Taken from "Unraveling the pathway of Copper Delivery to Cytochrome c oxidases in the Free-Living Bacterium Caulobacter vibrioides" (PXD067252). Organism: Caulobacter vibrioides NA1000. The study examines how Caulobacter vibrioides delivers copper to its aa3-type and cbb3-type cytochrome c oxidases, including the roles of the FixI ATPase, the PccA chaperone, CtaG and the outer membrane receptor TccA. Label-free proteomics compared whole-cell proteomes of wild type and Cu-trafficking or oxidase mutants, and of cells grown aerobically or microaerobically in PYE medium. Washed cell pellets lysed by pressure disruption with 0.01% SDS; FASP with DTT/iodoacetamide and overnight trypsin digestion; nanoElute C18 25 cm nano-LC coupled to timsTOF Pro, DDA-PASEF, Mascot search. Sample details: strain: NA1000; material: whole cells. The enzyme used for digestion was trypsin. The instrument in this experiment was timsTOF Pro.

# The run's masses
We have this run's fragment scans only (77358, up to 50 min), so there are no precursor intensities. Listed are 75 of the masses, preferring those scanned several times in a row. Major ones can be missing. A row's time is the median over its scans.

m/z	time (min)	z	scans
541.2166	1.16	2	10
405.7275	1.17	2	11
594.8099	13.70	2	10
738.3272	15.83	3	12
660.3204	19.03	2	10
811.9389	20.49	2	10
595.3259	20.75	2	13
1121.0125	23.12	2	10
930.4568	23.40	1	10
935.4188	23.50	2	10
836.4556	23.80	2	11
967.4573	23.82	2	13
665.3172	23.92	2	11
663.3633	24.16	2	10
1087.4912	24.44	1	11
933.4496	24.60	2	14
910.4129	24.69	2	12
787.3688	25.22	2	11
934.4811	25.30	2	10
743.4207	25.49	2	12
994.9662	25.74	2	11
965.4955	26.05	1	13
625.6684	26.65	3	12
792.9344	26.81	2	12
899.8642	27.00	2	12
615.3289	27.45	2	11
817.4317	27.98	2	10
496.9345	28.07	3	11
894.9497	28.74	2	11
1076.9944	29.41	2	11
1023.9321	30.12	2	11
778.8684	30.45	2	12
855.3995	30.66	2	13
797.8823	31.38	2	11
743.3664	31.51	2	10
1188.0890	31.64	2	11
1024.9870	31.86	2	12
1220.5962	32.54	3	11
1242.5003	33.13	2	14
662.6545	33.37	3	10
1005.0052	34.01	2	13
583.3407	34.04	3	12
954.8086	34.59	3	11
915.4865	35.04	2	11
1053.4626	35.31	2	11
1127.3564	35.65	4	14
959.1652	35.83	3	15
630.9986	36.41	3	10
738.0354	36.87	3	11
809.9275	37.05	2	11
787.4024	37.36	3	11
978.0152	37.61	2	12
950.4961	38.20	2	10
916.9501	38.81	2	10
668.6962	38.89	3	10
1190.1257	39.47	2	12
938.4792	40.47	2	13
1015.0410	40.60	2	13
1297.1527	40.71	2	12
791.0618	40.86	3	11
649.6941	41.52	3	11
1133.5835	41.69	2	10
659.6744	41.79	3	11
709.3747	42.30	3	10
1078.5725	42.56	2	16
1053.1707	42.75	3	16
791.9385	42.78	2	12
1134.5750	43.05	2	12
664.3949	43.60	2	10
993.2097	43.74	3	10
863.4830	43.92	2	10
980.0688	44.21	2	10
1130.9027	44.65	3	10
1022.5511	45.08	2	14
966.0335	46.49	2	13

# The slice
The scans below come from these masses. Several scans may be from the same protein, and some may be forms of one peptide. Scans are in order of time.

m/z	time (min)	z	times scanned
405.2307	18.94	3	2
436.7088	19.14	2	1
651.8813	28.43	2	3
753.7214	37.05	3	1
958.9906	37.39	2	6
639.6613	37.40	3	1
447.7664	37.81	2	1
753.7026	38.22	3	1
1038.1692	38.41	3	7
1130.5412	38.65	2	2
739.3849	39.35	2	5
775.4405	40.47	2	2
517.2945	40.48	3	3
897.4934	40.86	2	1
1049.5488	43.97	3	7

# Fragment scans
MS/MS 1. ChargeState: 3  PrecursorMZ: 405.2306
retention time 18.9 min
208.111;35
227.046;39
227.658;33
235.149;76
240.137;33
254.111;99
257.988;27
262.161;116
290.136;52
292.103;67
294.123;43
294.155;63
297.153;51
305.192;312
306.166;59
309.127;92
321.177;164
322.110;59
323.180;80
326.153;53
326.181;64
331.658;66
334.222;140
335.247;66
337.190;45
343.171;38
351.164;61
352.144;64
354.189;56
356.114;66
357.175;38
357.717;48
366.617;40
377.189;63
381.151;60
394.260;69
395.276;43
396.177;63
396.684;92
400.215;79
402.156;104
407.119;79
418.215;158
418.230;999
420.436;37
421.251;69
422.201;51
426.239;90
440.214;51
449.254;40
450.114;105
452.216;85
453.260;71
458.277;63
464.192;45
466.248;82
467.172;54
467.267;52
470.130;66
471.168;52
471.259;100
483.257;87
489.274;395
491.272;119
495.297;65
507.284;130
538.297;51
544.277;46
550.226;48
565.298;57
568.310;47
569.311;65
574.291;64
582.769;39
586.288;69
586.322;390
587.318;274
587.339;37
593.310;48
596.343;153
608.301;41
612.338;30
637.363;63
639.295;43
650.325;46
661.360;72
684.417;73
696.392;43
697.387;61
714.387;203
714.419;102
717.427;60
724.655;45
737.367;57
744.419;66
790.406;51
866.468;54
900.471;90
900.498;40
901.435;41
Best hit: SLIGEKPAPSSK
ID confidence: 0.99
Protein: Thioredoxin (CCNA_00109, A0A0H3C5Z7)
Fragment annotation: 418.23 y4 | 489.27 y5 | 586.32 y6 | 321.18 y3 | 507.28 y10 2+ | 714.42 y7 | 471.26 y5-H2O | 426.24 internal-EKPA | 900.47 y9 | 400.22 y4-H2O | 697.39 y7-NH3 | 440.21 internal-PAPSS | 357.72 y7 2+ | 568.31 y6-H2O | 696.39 y7-H2O

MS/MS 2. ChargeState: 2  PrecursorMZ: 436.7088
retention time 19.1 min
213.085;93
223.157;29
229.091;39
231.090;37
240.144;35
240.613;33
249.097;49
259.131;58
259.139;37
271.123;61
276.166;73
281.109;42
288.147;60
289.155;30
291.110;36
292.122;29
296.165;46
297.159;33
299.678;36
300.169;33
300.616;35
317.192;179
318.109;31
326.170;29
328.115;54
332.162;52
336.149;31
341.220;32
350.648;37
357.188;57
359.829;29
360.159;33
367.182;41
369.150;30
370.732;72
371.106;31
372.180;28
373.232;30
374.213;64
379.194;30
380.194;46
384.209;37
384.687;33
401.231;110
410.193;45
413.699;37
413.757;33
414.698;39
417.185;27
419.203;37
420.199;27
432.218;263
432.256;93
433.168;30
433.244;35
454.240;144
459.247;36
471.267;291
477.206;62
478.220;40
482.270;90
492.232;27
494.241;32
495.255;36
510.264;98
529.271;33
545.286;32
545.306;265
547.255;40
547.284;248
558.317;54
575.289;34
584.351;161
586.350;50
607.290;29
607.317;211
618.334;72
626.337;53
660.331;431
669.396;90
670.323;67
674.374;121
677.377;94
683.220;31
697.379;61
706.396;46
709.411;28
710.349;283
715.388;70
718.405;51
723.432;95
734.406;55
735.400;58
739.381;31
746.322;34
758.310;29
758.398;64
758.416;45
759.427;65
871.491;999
Best hit: DPDLDAAR
ID confidence: 0.99
Protein: Thioredoxin (CCNA_00109, A0A0H3C5Z7)
Fragment annotation: 660.33 y6 | 545.31 y5 | 432.22 y4 | 317.19 y3 | 213.09 b2 | 328.12 b3 | 300.17 y3-NH3 | 739.38 y7-H2O | 379.19 y7 2+

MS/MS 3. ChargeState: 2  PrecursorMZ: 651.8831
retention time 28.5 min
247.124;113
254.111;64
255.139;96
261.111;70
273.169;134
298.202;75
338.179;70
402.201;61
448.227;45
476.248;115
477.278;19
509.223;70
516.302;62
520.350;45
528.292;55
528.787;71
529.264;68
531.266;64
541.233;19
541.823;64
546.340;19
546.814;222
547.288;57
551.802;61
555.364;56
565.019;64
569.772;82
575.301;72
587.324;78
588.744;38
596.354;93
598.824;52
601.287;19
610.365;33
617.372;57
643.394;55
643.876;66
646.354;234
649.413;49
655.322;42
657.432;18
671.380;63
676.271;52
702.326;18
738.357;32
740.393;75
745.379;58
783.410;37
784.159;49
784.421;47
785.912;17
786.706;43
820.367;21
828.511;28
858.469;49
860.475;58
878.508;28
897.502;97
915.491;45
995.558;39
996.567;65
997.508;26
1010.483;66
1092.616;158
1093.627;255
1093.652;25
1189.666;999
Best hit: LPPVIHVAGTNGK
ID confidence: 0.99
Protein: Dihydrofolate synthase/folylpolyglutamate synthase (CCNA_03655, A0A0H3CDY1)
Fragment annotation: 1189.67 y12 | 646.35 y7 | 546.81 y11 2+ | 1092.62 y11 | 476.25 y5 | 402.20 y4-NH3 | 547.29 y6 | 643.39 internal-PPVIHV | 520.35 b5 | 995.56 y10 | 783.41 y8 | 546.34 internal-PVIHV

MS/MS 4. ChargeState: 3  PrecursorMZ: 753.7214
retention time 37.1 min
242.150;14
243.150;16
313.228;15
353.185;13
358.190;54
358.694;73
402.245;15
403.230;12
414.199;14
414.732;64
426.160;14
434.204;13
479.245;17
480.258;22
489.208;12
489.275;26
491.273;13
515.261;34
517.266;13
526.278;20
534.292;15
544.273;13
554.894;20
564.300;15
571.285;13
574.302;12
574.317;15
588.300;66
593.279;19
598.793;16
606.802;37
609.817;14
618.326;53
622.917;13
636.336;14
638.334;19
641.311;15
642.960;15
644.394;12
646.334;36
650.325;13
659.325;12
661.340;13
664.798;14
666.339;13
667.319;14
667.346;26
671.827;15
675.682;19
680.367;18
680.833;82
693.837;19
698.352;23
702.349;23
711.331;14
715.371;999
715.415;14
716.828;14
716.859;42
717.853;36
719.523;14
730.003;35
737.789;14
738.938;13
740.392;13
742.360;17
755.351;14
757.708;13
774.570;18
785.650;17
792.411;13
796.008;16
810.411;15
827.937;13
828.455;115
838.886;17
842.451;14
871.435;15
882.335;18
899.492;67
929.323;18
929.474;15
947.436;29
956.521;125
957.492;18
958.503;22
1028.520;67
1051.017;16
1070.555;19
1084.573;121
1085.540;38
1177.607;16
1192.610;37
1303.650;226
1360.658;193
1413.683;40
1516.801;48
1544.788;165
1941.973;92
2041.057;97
Best hit: AFVDGRPVDAFQGALPESQVR
ID confidence: 0.99
Protein: Thioredoxin (CCNA_00109, A0A0H3C5Z7)
Fragment annotation: 715.37 y6 | 1303.65 b12 | 1360.66 b13 | 1544.79 b15 | 956.52 y9 | 1084.57 y10 | 828.46 y7 | 2041.06 y19 | 1941.97 y18 | 680.83 b13 2+ | 899.49 y8 | 1028.52 b10 | 588.30 b11 2+ | 414.73 y7 2+ | 358.19 y6 2+ | 618.33 y5 | 1516.80 y14 | 1413.68 b14-H2O | 1085.54 y20-H2O 2+ | 646.33 b6 | 489.28 y4 | 698.35 y6-NH3 | 957.49 b9 | 479.25 b9 2+ | 402.25 y3 | 671.83 b13-H2O 2+ | 929.47 b18 2+ | 242.15 internal-GAL | 842.45 b8

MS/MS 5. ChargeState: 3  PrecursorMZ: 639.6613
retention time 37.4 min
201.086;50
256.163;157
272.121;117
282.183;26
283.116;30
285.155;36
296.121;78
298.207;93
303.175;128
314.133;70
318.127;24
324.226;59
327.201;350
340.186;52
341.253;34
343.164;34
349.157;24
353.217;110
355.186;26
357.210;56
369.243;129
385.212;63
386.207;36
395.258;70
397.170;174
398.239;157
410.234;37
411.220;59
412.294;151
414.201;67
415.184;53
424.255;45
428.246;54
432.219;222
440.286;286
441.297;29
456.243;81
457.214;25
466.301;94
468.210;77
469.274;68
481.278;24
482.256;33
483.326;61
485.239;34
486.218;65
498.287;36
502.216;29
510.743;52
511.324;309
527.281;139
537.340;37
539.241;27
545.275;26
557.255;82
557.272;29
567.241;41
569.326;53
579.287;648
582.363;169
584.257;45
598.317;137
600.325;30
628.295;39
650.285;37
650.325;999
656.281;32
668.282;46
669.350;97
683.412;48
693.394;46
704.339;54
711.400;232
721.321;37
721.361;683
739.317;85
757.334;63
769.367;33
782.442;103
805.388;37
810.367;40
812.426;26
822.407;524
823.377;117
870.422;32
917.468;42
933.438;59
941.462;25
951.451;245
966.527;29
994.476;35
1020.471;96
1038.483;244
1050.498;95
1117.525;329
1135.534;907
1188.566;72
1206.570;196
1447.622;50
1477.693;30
Best hit: AALALAAEAPSETAAFEQR
ID confidence: 0.99
Protein: Thioredoxin (CCNA_00109, A0A0H3C5Z7)
Fragment annotation: 650.33 y5 | 1135.53 y10 | 721.36 y6 | 579.29 y4 | 822.41 y7 | 327.20 b4 | 1117.53 y10-H2O | 511.32 b6 | 440.29 b5 | 951.45 y8 | 1038.48 y9 | 711.40 b8 | 432.22 y3 | 1206.57 y11 | 582.36 b7 | 256.16 b3 | 303.18 y2 | 782.44 b9 | 1020.47 y9-H2O | 557.26 internal-PSETAA | 296.12 internal-PSE-H2O | 1188.57 y11-H2O | 314.13 internal-PSE | 486.22 internal-PSETA | 483.33 a6 | 933.44 y8-H2O | 704.34 y6-NH3 | 415.18 internal-PSET | 510.74 y9-H2O 2+ | 201.09 internal-AE | 683.41 a8 | 693.39 b8-H2O | 805.39 y7-NH3 | 1477.69 y14 | 966.53 b11 | 318.13 internal-SET

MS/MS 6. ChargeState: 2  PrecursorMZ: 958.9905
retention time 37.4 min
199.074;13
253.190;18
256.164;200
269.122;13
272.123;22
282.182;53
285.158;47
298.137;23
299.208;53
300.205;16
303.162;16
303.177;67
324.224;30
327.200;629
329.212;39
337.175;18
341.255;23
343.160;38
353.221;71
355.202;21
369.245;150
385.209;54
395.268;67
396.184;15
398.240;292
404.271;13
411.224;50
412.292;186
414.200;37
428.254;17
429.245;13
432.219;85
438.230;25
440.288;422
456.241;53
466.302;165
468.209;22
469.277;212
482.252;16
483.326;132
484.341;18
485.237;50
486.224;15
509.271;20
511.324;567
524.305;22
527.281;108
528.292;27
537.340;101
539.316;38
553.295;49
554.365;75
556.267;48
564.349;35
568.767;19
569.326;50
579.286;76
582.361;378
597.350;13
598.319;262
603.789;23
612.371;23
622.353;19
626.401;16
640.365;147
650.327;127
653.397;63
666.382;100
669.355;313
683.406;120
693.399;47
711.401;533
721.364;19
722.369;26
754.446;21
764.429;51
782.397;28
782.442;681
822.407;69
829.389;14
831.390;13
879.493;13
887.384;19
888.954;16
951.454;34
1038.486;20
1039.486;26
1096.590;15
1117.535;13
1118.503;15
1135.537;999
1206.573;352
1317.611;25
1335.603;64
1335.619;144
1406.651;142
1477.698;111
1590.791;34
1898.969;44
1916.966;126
The same neutral mass as scan 5, at another charge and at about the same time. Recurring here: that scan's y5, y6, y7, y8, y9, y10, y11 and y14.
Best hit: AALALAAEAPSETAAFEQR
ID confidence: 0.99
Protein: Thioredoxin (CCNA_00109, A0A0H3C5Z7)
Fragment annotation: 1135.54 y10 | 782.44 b9 | 327.20 b4 | 511.32 b6 | 711.40 b8 | 440.29 b5 | 582.36 b7 | 1206.57 y11 | 256.16 b3 | 412.29 a5 | 1335.62 y12 | 1406.65 y13 | 483.33 a6 | 650.33 y5 | 1916.97 precursor | 683.41 a8 | 1477.70 y14 | 432.22 y3 | 579.29 y4 | 554.37 a7 | 822.41 y7 | 303.18 y2 | 385.21 internal-LAAE | 299.21 a4 | 764.43 b9-H2O | 693.40 b8-H2O | 343.16 internal-AAEA | 564.35 b7-H2O | 1590.79 y15 | 951.45 y8 | 1317.61 y12-H2O | 603.79 y11 2+ | 298.14 internal-EAP | 272.12 internal-AAE | 754.45 a9 | 1038.49 y9 | 721.36 y6 | 1118.50 y10-NH3 | 879.49 b10 | 1117.54 y10-H2O

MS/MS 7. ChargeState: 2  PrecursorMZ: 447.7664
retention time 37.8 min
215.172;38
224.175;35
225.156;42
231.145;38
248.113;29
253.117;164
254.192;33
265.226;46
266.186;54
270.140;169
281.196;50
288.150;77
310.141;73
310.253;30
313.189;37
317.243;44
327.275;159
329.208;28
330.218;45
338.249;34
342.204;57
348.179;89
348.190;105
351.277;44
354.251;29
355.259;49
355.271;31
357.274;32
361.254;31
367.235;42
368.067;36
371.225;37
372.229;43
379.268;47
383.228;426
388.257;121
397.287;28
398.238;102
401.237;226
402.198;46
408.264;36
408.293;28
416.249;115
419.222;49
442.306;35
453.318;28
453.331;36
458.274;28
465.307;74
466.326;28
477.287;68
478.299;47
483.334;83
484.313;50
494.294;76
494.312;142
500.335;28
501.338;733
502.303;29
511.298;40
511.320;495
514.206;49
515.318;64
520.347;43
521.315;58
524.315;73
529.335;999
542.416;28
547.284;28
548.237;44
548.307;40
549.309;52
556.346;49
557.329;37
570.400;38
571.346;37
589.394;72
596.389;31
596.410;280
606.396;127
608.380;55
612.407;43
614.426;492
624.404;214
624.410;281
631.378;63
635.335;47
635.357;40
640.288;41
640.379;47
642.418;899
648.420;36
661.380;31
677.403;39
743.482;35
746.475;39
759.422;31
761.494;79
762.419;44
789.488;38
Best hit: KLSSILFS
ID confidence: 0.90
Protein: Thioredoxin (CCNA_00109, A0A0H3C5Z7)
Fragment annotation: 529.34 b5 | 642.42 b6 | 501.34 a5 | 511.32 b5-H2O | 614.43 a6 | 624.41 b6-H2O | 401.24 internal-LSSI | 253.12 y2 | 388.26 a4 | 416.25 b4 | 348.19 y3-H2O | 398.24 b4-H2O | 761.49 a7 | 635.34 y6-H2O | 225.16 b2-NH3 | 548.31 y5-H2O | 789.49 b7 | 224.18 b2-H2O

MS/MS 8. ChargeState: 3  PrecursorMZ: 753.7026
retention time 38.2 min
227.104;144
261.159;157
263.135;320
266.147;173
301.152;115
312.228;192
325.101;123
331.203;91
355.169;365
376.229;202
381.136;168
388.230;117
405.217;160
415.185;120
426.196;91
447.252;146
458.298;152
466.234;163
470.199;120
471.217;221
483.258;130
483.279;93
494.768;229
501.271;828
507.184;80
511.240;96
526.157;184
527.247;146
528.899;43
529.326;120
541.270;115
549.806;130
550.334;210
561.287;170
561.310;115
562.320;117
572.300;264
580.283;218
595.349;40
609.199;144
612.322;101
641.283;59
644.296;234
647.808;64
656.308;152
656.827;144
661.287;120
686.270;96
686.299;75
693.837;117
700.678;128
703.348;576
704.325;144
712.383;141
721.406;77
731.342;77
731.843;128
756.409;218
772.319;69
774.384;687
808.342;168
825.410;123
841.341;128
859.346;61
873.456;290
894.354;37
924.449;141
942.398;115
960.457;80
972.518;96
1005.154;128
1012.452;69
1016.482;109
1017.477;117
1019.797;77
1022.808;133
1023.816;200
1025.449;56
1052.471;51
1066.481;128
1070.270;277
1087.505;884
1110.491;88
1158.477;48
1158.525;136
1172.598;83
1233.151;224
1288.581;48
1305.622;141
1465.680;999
Best hit: VYLANGDPEGAAEVVAMAPADAK
ID confidence: 0.99
Protein: Thioredoxin (CCNA_00109, A0A0H3C5Z7)
Fragment annotation: 1087.51 b11 | 501.27 y5 | 774.38 y8 | 703.35 y7 | 263.14 b2 | 873.46 y9 | 572.30 y6 | 376.23 b3 | 447.25 b4 | 1158.53 b12 | 483.26 y5-H2O | 1017.48 b10 M+1 | 561.31 b5 | 1016.48 b10 | 972.52 y10 | 426.20 internal-PEGAA | 1172.60 y12

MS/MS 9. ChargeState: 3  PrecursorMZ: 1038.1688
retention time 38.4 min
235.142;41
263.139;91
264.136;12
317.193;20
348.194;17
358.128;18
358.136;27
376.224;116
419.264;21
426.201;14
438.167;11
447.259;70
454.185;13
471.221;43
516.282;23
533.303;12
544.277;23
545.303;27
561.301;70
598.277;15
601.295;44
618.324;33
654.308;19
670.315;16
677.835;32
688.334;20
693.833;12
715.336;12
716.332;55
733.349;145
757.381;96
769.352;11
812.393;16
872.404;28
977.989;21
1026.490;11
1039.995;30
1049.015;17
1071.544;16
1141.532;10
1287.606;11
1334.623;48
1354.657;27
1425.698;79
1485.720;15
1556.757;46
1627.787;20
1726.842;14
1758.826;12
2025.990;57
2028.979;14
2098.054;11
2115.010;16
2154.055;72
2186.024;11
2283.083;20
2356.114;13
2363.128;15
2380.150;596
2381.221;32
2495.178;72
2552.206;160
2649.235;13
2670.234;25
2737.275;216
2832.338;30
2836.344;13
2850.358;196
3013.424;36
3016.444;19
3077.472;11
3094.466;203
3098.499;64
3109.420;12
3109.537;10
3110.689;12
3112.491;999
Compared with scan 8, this peptide measures about 853.40 Da heavier. Recurring here: scan 8's b2, b3, b4 and b5. Shifted by that mass: scan 8's y5 to 1354.66 (y13 here), y6 to 1425.70 (y14 here), y8 to 1627.79 (y16 here), y9 to 1726.84 (y17 here), y12 to 2025.99 (y20 here).
Best hit: VYLANGDPEGAAEVVAMAPADAKDPDLDAAR
ID confidence: 0.99
Protein: Thioredoxin (CCNA_00109, A0A0H3C5Z7)
Fragment annotation: 3112.49 precursor | 2380.15 y24 | 2737.28 y28 | 2850.36 y29 | 2552.21 y26 | 733.35 b7 | 376.22 b3 | 757.38 y7 | 263.14 b2 | 1425.70 y14 | 2154.06 y22 | 2495.18 y25 | 561.30 b5 | 447.26 b4 | 2025.99 y20 | 716.33 b7-NH3 | 1556.76 b16 | 601.30 b6-NH3 | 235.14 a2 | 3013.42 y30 | 618.32 b6 | 677.84 y13 2+ | 2832.34 y29-H2O | 872.40 y8 | 1354.66 y13 | 358.14 internal-ANGD | 545.30 y5 | 544.28 b5-NH3 | 977.99 y19 2+ | 419.26 a4 | 2283.08 y23 | 1627.79 y16 | 317.19 y3 | 348.19 internal-YLA | 1049.02 y21 2+ | 1071.54 y10 | 812.39 b8-H2O | 2363.13 y24-NH3 | 1485.72 b15 | 426.20 internal-PEGAA | 1726.84 y17 | 2356.11 b24 | 2649.24 y27-NH3 | 1758.83 b18 | 715.34 b7-H2O

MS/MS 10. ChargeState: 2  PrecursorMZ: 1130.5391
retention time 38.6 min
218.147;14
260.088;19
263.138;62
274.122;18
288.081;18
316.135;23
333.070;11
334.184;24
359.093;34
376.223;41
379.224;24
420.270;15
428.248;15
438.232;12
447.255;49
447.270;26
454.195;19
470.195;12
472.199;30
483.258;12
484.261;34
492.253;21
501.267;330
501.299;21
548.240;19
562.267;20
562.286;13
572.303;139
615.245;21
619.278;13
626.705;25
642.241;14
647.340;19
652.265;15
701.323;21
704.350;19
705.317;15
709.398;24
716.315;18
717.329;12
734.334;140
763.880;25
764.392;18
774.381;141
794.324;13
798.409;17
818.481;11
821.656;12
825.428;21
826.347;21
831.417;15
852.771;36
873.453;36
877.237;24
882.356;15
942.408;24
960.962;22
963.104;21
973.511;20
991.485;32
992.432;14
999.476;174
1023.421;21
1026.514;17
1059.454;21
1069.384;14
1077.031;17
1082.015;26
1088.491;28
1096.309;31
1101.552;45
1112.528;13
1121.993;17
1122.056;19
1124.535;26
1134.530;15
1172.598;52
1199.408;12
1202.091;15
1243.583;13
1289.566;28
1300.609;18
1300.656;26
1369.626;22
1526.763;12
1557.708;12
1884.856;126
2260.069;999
Relative to scan 8, the neutral mass is about 0.98 Da heavier. Shared peaks include scan 8's b2, b3, b4, y5, y6, y8, y9 and y12. Shifted by that mass: that scan's b5 to 562.29, b11 to 1088.49.
Best hit: VYLAN[+0.9840]GDPEGAAEVVAMAPADAK
ID confidence: 0.99
Protein: Thioredoxin (CCNA_00109, A0A0H3C5Z7)
Fragment annotation: 2260.07 precursor | 501.27 y5 | 999.48 y21 2+ | 774.38 y8 | 734.33 b7 | 572.30 y6 | 1884.86 y20 | 263.14 b2 | 1172.60 y12 | 447.26 b4 | 1101.55 y11 | 376.22 b3 | 873.45 y9 | 1088.49 b11 | 1300.66 y14 | 763.88 y16 2+ | 1369.63 b14-H2O | 274.12 internal-AMA | 288.08 internal-N[+0.9840]GD | 218.15 y2 | 562.29 b5 | 483.26 y5-H2O | 1526.76 y16

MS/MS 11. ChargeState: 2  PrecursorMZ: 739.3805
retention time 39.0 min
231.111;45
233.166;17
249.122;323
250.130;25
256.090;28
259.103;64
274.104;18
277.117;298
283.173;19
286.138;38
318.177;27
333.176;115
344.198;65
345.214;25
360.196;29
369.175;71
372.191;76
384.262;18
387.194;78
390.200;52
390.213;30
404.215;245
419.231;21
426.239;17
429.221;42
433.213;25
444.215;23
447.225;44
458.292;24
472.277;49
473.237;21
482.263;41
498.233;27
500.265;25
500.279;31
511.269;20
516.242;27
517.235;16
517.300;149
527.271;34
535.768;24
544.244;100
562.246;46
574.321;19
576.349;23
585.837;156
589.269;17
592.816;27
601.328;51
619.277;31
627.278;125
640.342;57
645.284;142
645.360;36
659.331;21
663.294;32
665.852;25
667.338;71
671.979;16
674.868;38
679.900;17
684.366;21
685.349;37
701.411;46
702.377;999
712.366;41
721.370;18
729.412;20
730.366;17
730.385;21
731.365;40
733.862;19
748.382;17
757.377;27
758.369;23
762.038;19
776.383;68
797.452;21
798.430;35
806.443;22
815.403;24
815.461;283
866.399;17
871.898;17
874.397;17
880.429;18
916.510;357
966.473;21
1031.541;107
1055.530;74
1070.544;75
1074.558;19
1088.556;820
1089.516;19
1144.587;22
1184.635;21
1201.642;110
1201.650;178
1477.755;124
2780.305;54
Best hit: EFLGDTIGQIAGEK
ID confidence: 0.99
Protein: Dihydrofolate synthase/folylpolyglutamate synthase (CCNA_03655, A0A0H3CDY1)
Fragment annotation: 702.38 y7 | 1088.56 y11 | 916.51 y9 | 249.12 a2 | 277.12 b2 | 815.46 y8 | 404.22 y4 | 517.30 y5 | 645.28 b6-H2O | 1477.76 precursor | 333.18 y3 | 1201.64 y12 | 1031.54 y10 | 544.24 b5-H2O | 387.19 y4-NH3 | 372.19 b3-H2O | 1070.54 y11-H2O | 776.38 b7 | 259.10 b2-H2O | 390.20 b3 | 601.33 y12 2+ | 562.25 b5 | 447.23 b4 | 429.22 b4-H2O | 286.14 internal-LGD | 674.87 y13 2+ | 685.35 y7-NH3 | 645.36 y6 | 798.43 y8-NH3 | 663.29 b6 | 592.82 y12-NH3 2+ | 500.27 y5-NH3 | 665.85 y13-H2O 2+ | 535.77 y11-H2O 2+ | 815.40 b8-H2O | 758.37 b7-H2O | 684.37 y7-H2O | 797.45 y8-H2O | 1184.64 y12-NH3 | 419.23 a4 | 1074.56 b10 | 274.10 internal-GDT | 730.37 precursor-H2O 2+

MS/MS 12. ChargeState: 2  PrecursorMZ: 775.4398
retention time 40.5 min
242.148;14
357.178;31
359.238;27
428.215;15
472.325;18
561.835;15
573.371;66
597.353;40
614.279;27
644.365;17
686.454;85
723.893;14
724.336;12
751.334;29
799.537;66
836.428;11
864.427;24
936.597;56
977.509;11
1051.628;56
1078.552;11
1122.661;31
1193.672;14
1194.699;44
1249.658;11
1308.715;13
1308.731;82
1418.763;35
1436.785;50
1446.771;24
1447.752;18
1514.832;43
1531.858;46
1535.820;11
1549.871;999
Best hit: LQDAADHLLTIIAR
ID confidence: 0.99
Protein: Thioredoxin (CCNA_00109, A0A0H3C5Z7)
Fragment annotation: 1549.87 precursor | 686.45 y6 | 1308.73 y12 | 573.37 y5 | 799.54 y7 | 936.60 y8 | 1051.63 y9 | 1436.79 y13 | 597.35 y11 2+ | 1418.76 y13-H2O | 1122.66 y10 | 357.18 b3 | 751.33 b7 | 614.28 b6 | 359.24 y3 | 864.43 b8 | 472.33 y4 | 561.84 y10 2+ | 428.22 b4 | 242.15 b2 | 977.51 b9 | 836.43 a8 | 1078.55 b10

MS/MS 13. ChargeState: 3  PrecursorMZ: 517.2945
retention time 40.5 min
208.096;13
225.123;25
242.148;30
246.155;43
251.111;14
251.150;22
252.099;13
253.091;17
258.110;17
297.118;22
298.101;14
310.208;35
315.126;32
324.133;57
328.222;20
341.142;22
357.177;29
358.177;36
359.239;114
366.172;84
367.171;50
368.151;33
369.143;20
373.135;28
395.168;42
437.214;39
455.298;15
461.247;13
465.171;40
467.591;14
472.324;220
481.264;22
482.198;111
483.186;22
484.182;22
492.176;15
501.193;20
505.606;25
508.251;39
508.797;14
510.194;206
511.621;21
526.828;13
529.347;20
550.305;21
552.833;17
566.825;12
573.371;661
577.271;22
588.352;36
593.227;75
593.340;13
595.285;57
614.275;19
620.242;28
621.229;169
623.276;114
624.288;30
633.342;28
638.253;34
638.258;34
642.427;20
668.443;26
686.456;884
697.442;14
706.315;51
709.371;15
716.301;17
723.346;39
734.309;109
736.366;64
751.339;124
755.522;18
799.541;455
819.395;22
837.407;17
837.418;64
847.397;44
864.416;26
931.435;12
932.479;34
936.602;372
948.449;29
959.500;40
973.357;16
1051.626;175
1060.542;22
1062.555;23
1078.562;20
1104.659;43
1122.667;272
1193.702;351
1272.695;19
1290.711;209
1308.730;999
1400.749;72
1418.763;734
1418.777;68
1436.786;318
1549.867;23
Same neutral mass as scan 12, at another charge and at about the same time. The peaks in common include that scan's y5, y6, y7, y8, y9, y10, y12 and y13.
Best hit: LQDAADHLLTIIAR
ID confidence: 0.99
Protein: Thioredoxin (CCNA_00109, A0A0H3C5Z7)
Fragment annotation: 1308.73 y12 | 686.46 y6 | 573.37 y5 | 799.54 y7 | 936.60 y8 | 1193.70 y11 | 1436.79 y13 | 1122.67 y10 | 472.32 y4 | 1290.71 y12-H2O | 1051.63 y9 | 751.34 b7 | 359.24 y3 | 734.31 b7-NH3 | 1418.78 y13-H2O | 324.13 internal-ADH | 367.17 b7-H2O 2+ | 847.40 b8-NH3 | 1104.66 y10-H2O | 246.16 y2 | 395.17 internal-AADH | 959.50 b9-H2O | 437.21 internal-ADHL | 723.35 a7 | 588.35 y11-H2O 2+ | 242.15 b2 | 357.18 b3 | 373.14 internal-DAAD | 668.44 y6-H2O | 864.42 b8 | 225.12 b2-NH3 | 1549.87 precursor | 1060.54 b10-H2O | 251.15 internal-HL | 511.62 precursor-NH3 3+ | 1078.56 b10 | 328.22 internal-LLT | 614.28 b6 | 253.09 internal-DH | 552.83 y10-H2O 2+ | 258.11 internal-DAA | 455.30 y4-NH3

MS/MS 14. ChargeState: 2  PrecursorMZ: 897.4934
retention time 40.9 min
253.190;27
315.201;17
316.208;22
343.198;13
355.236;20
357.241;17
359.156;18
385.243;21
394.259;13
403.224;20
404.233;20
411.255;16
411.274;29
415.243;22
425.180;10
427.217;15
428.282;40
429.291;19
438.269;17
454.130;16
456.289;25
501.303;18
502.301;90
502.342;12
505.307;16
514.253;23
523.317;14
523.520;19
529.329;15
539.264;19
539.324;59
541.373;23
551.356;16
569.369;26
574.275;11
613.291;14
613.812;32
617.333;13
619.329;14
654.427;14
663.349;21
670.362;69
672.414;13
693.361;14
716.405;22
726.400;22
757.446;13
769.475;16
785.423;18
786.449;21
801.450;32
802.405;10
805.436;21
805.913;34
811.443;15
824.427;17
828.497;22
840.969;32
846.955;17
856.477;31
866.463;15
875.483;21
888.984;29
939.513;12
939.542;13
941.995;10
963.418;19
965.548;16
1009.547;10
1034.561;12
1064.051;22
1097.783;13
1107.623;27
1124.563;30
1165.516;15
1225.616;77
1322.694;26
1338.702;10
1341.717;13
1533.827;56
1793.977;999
Best hit: LAGTLITDAHLADVLDR
ID confidence: 0.99
Protein: Dihydrofolate synthase/folylpolyglutamate synthase (CCNA_03655, A0A0H3CDY1)
Fragment annotation: 1793.98 precursor | 502.30 y4 | 1225.62 y11 | 670.36 y6-H2O | 801.45 y7 | 856.48 b9 | 1124.56 y10 | 888.98 precursor-NH3 2+ | 569.37 b6 | 456.29 b5 | 541.37 a6 | 726.40 y13 2+ | 805.44 y15 2+ | 403.22 y3 | 315.20 a4 | 438.27 b5-H2O | 551.36 b6-H2O | 617.33 y5 | 343.20 b4 | 1338.70 y12 | 1009.55 y9

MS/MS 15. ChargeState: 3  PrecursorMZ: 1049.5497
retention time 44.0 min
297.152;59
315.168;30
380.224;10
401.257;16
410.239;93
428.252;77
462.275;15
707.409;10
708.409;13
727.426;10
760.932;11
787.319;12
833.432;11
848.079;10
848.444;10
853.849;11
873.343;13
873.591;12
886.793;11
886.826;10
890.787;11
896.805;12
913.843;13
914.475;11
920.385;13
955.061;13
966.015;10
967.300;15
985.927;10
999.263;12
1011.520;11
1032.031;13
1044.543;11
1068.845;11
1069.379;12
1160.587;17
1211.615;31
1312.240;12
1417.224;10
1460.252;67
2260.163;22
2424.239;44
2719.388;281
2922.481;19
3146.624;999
Best hit: VQSIPTVYAFVDGRPVDAFQGALPESQVR
ID confidence: 0.60
Protein: Thioredoxin (CCNA_00109, A0A0H3C5Z7), if the peptide is right
Fragment annotation: 3146.62 precursor | 2719.39 y25 | 410.24 b4-H2O | 428.25 b4 | 1460.25 y27 2+ | 297.15 b3-H2O | 1211.62 y22 2+ | 315.17 b3 | 1032.03 b19 2+ | 914.48 b17-NH3 2+ | 707.41 b7-H2O

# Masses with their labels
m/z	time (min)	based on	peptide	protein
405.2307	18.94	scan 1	SLIGEKPAPSSK	Thioredoxin (A0A0H3C5Z7)
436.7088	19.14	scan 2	DPDLDAAR	Thioredoxin (A0A0H3C5Z7)
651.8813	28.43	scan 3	LPPVIHVAGTNGK	Dihydrofolate synthase/folylpolyglutamate synthase (A0A0H3CDY1)
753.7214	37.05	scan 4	AFVDGRPVDAFQGALPESQVR	Thioredoxin (A0A0H3C5Z7)
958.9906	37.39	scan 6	AALALAAEAPSETAAFEQR	Thioredoxin (A0A0H3C5Z7)
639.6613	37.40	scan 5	AALALAAEAPSETAAFEQR	Thioredoxin (A0A0H3C5Z7)
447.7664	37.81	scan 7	KLSSILFS	Thioredoxin (A0A0H3C5Z7)
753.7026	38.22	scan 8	VYLANGDPEGAAEVVAMAPADAK	Thioredoxin (A0A0H3C5Z7)
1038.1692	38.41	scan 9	VYLANGDPEGAAEVVAMAPADAKDPDLDAAR	Thioredoxin (A0A0H3C5Z7)
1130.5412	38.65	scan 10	VYLAN[+0.9840]GDPEGAAEVVAMAPADAK	Thioredoxin (A0A0H3C5Z7)
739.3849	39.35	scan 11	EFLGDTIGQIAGEK	Dihydrofolate synthase/folylpolyglutamate synthase (A0A0H3CDY1)
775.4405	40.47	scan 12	LQDAADHLLTIIAR	Thioredoxin (A0A0H3C5Z7)
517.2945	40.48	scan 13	LQDAADHLLTIIAR	Thioredoxin (A0A0H3C5Z7)
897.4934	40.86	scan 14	LAGTLITDAHLADVLDR	Dihydrofolate synthase/folylpolyglutamate synthase (A0A0H3CDY1)
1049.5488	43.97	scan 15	VQSIPTVYAFVDGRPVDAFQGALPESQVR (uncertain)	Thioredoxin (A0A0H3C5Z7), if the peptide is right

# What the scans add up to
- Scans 1, 2, 4, 5, 6, 7, 8, 9, 10, 12 and 13: 8 peptides of Thioredoxin (CCNA_00109, A0A0H3C5Z7). These scans cover residues 2-13, 95-115, 173-222, 246-259 and 292-299 of its 299 residues. Scan 15 may belong here too.
- Scans 3, 11 and 14: 3 peptides of Dihydrofolate synthase/folylpolyglutamate synthase (CCNA_03655, A0A0H3CDY1). These scans cover residues 44-56, 91-107 and 171-184 of its 437 residues.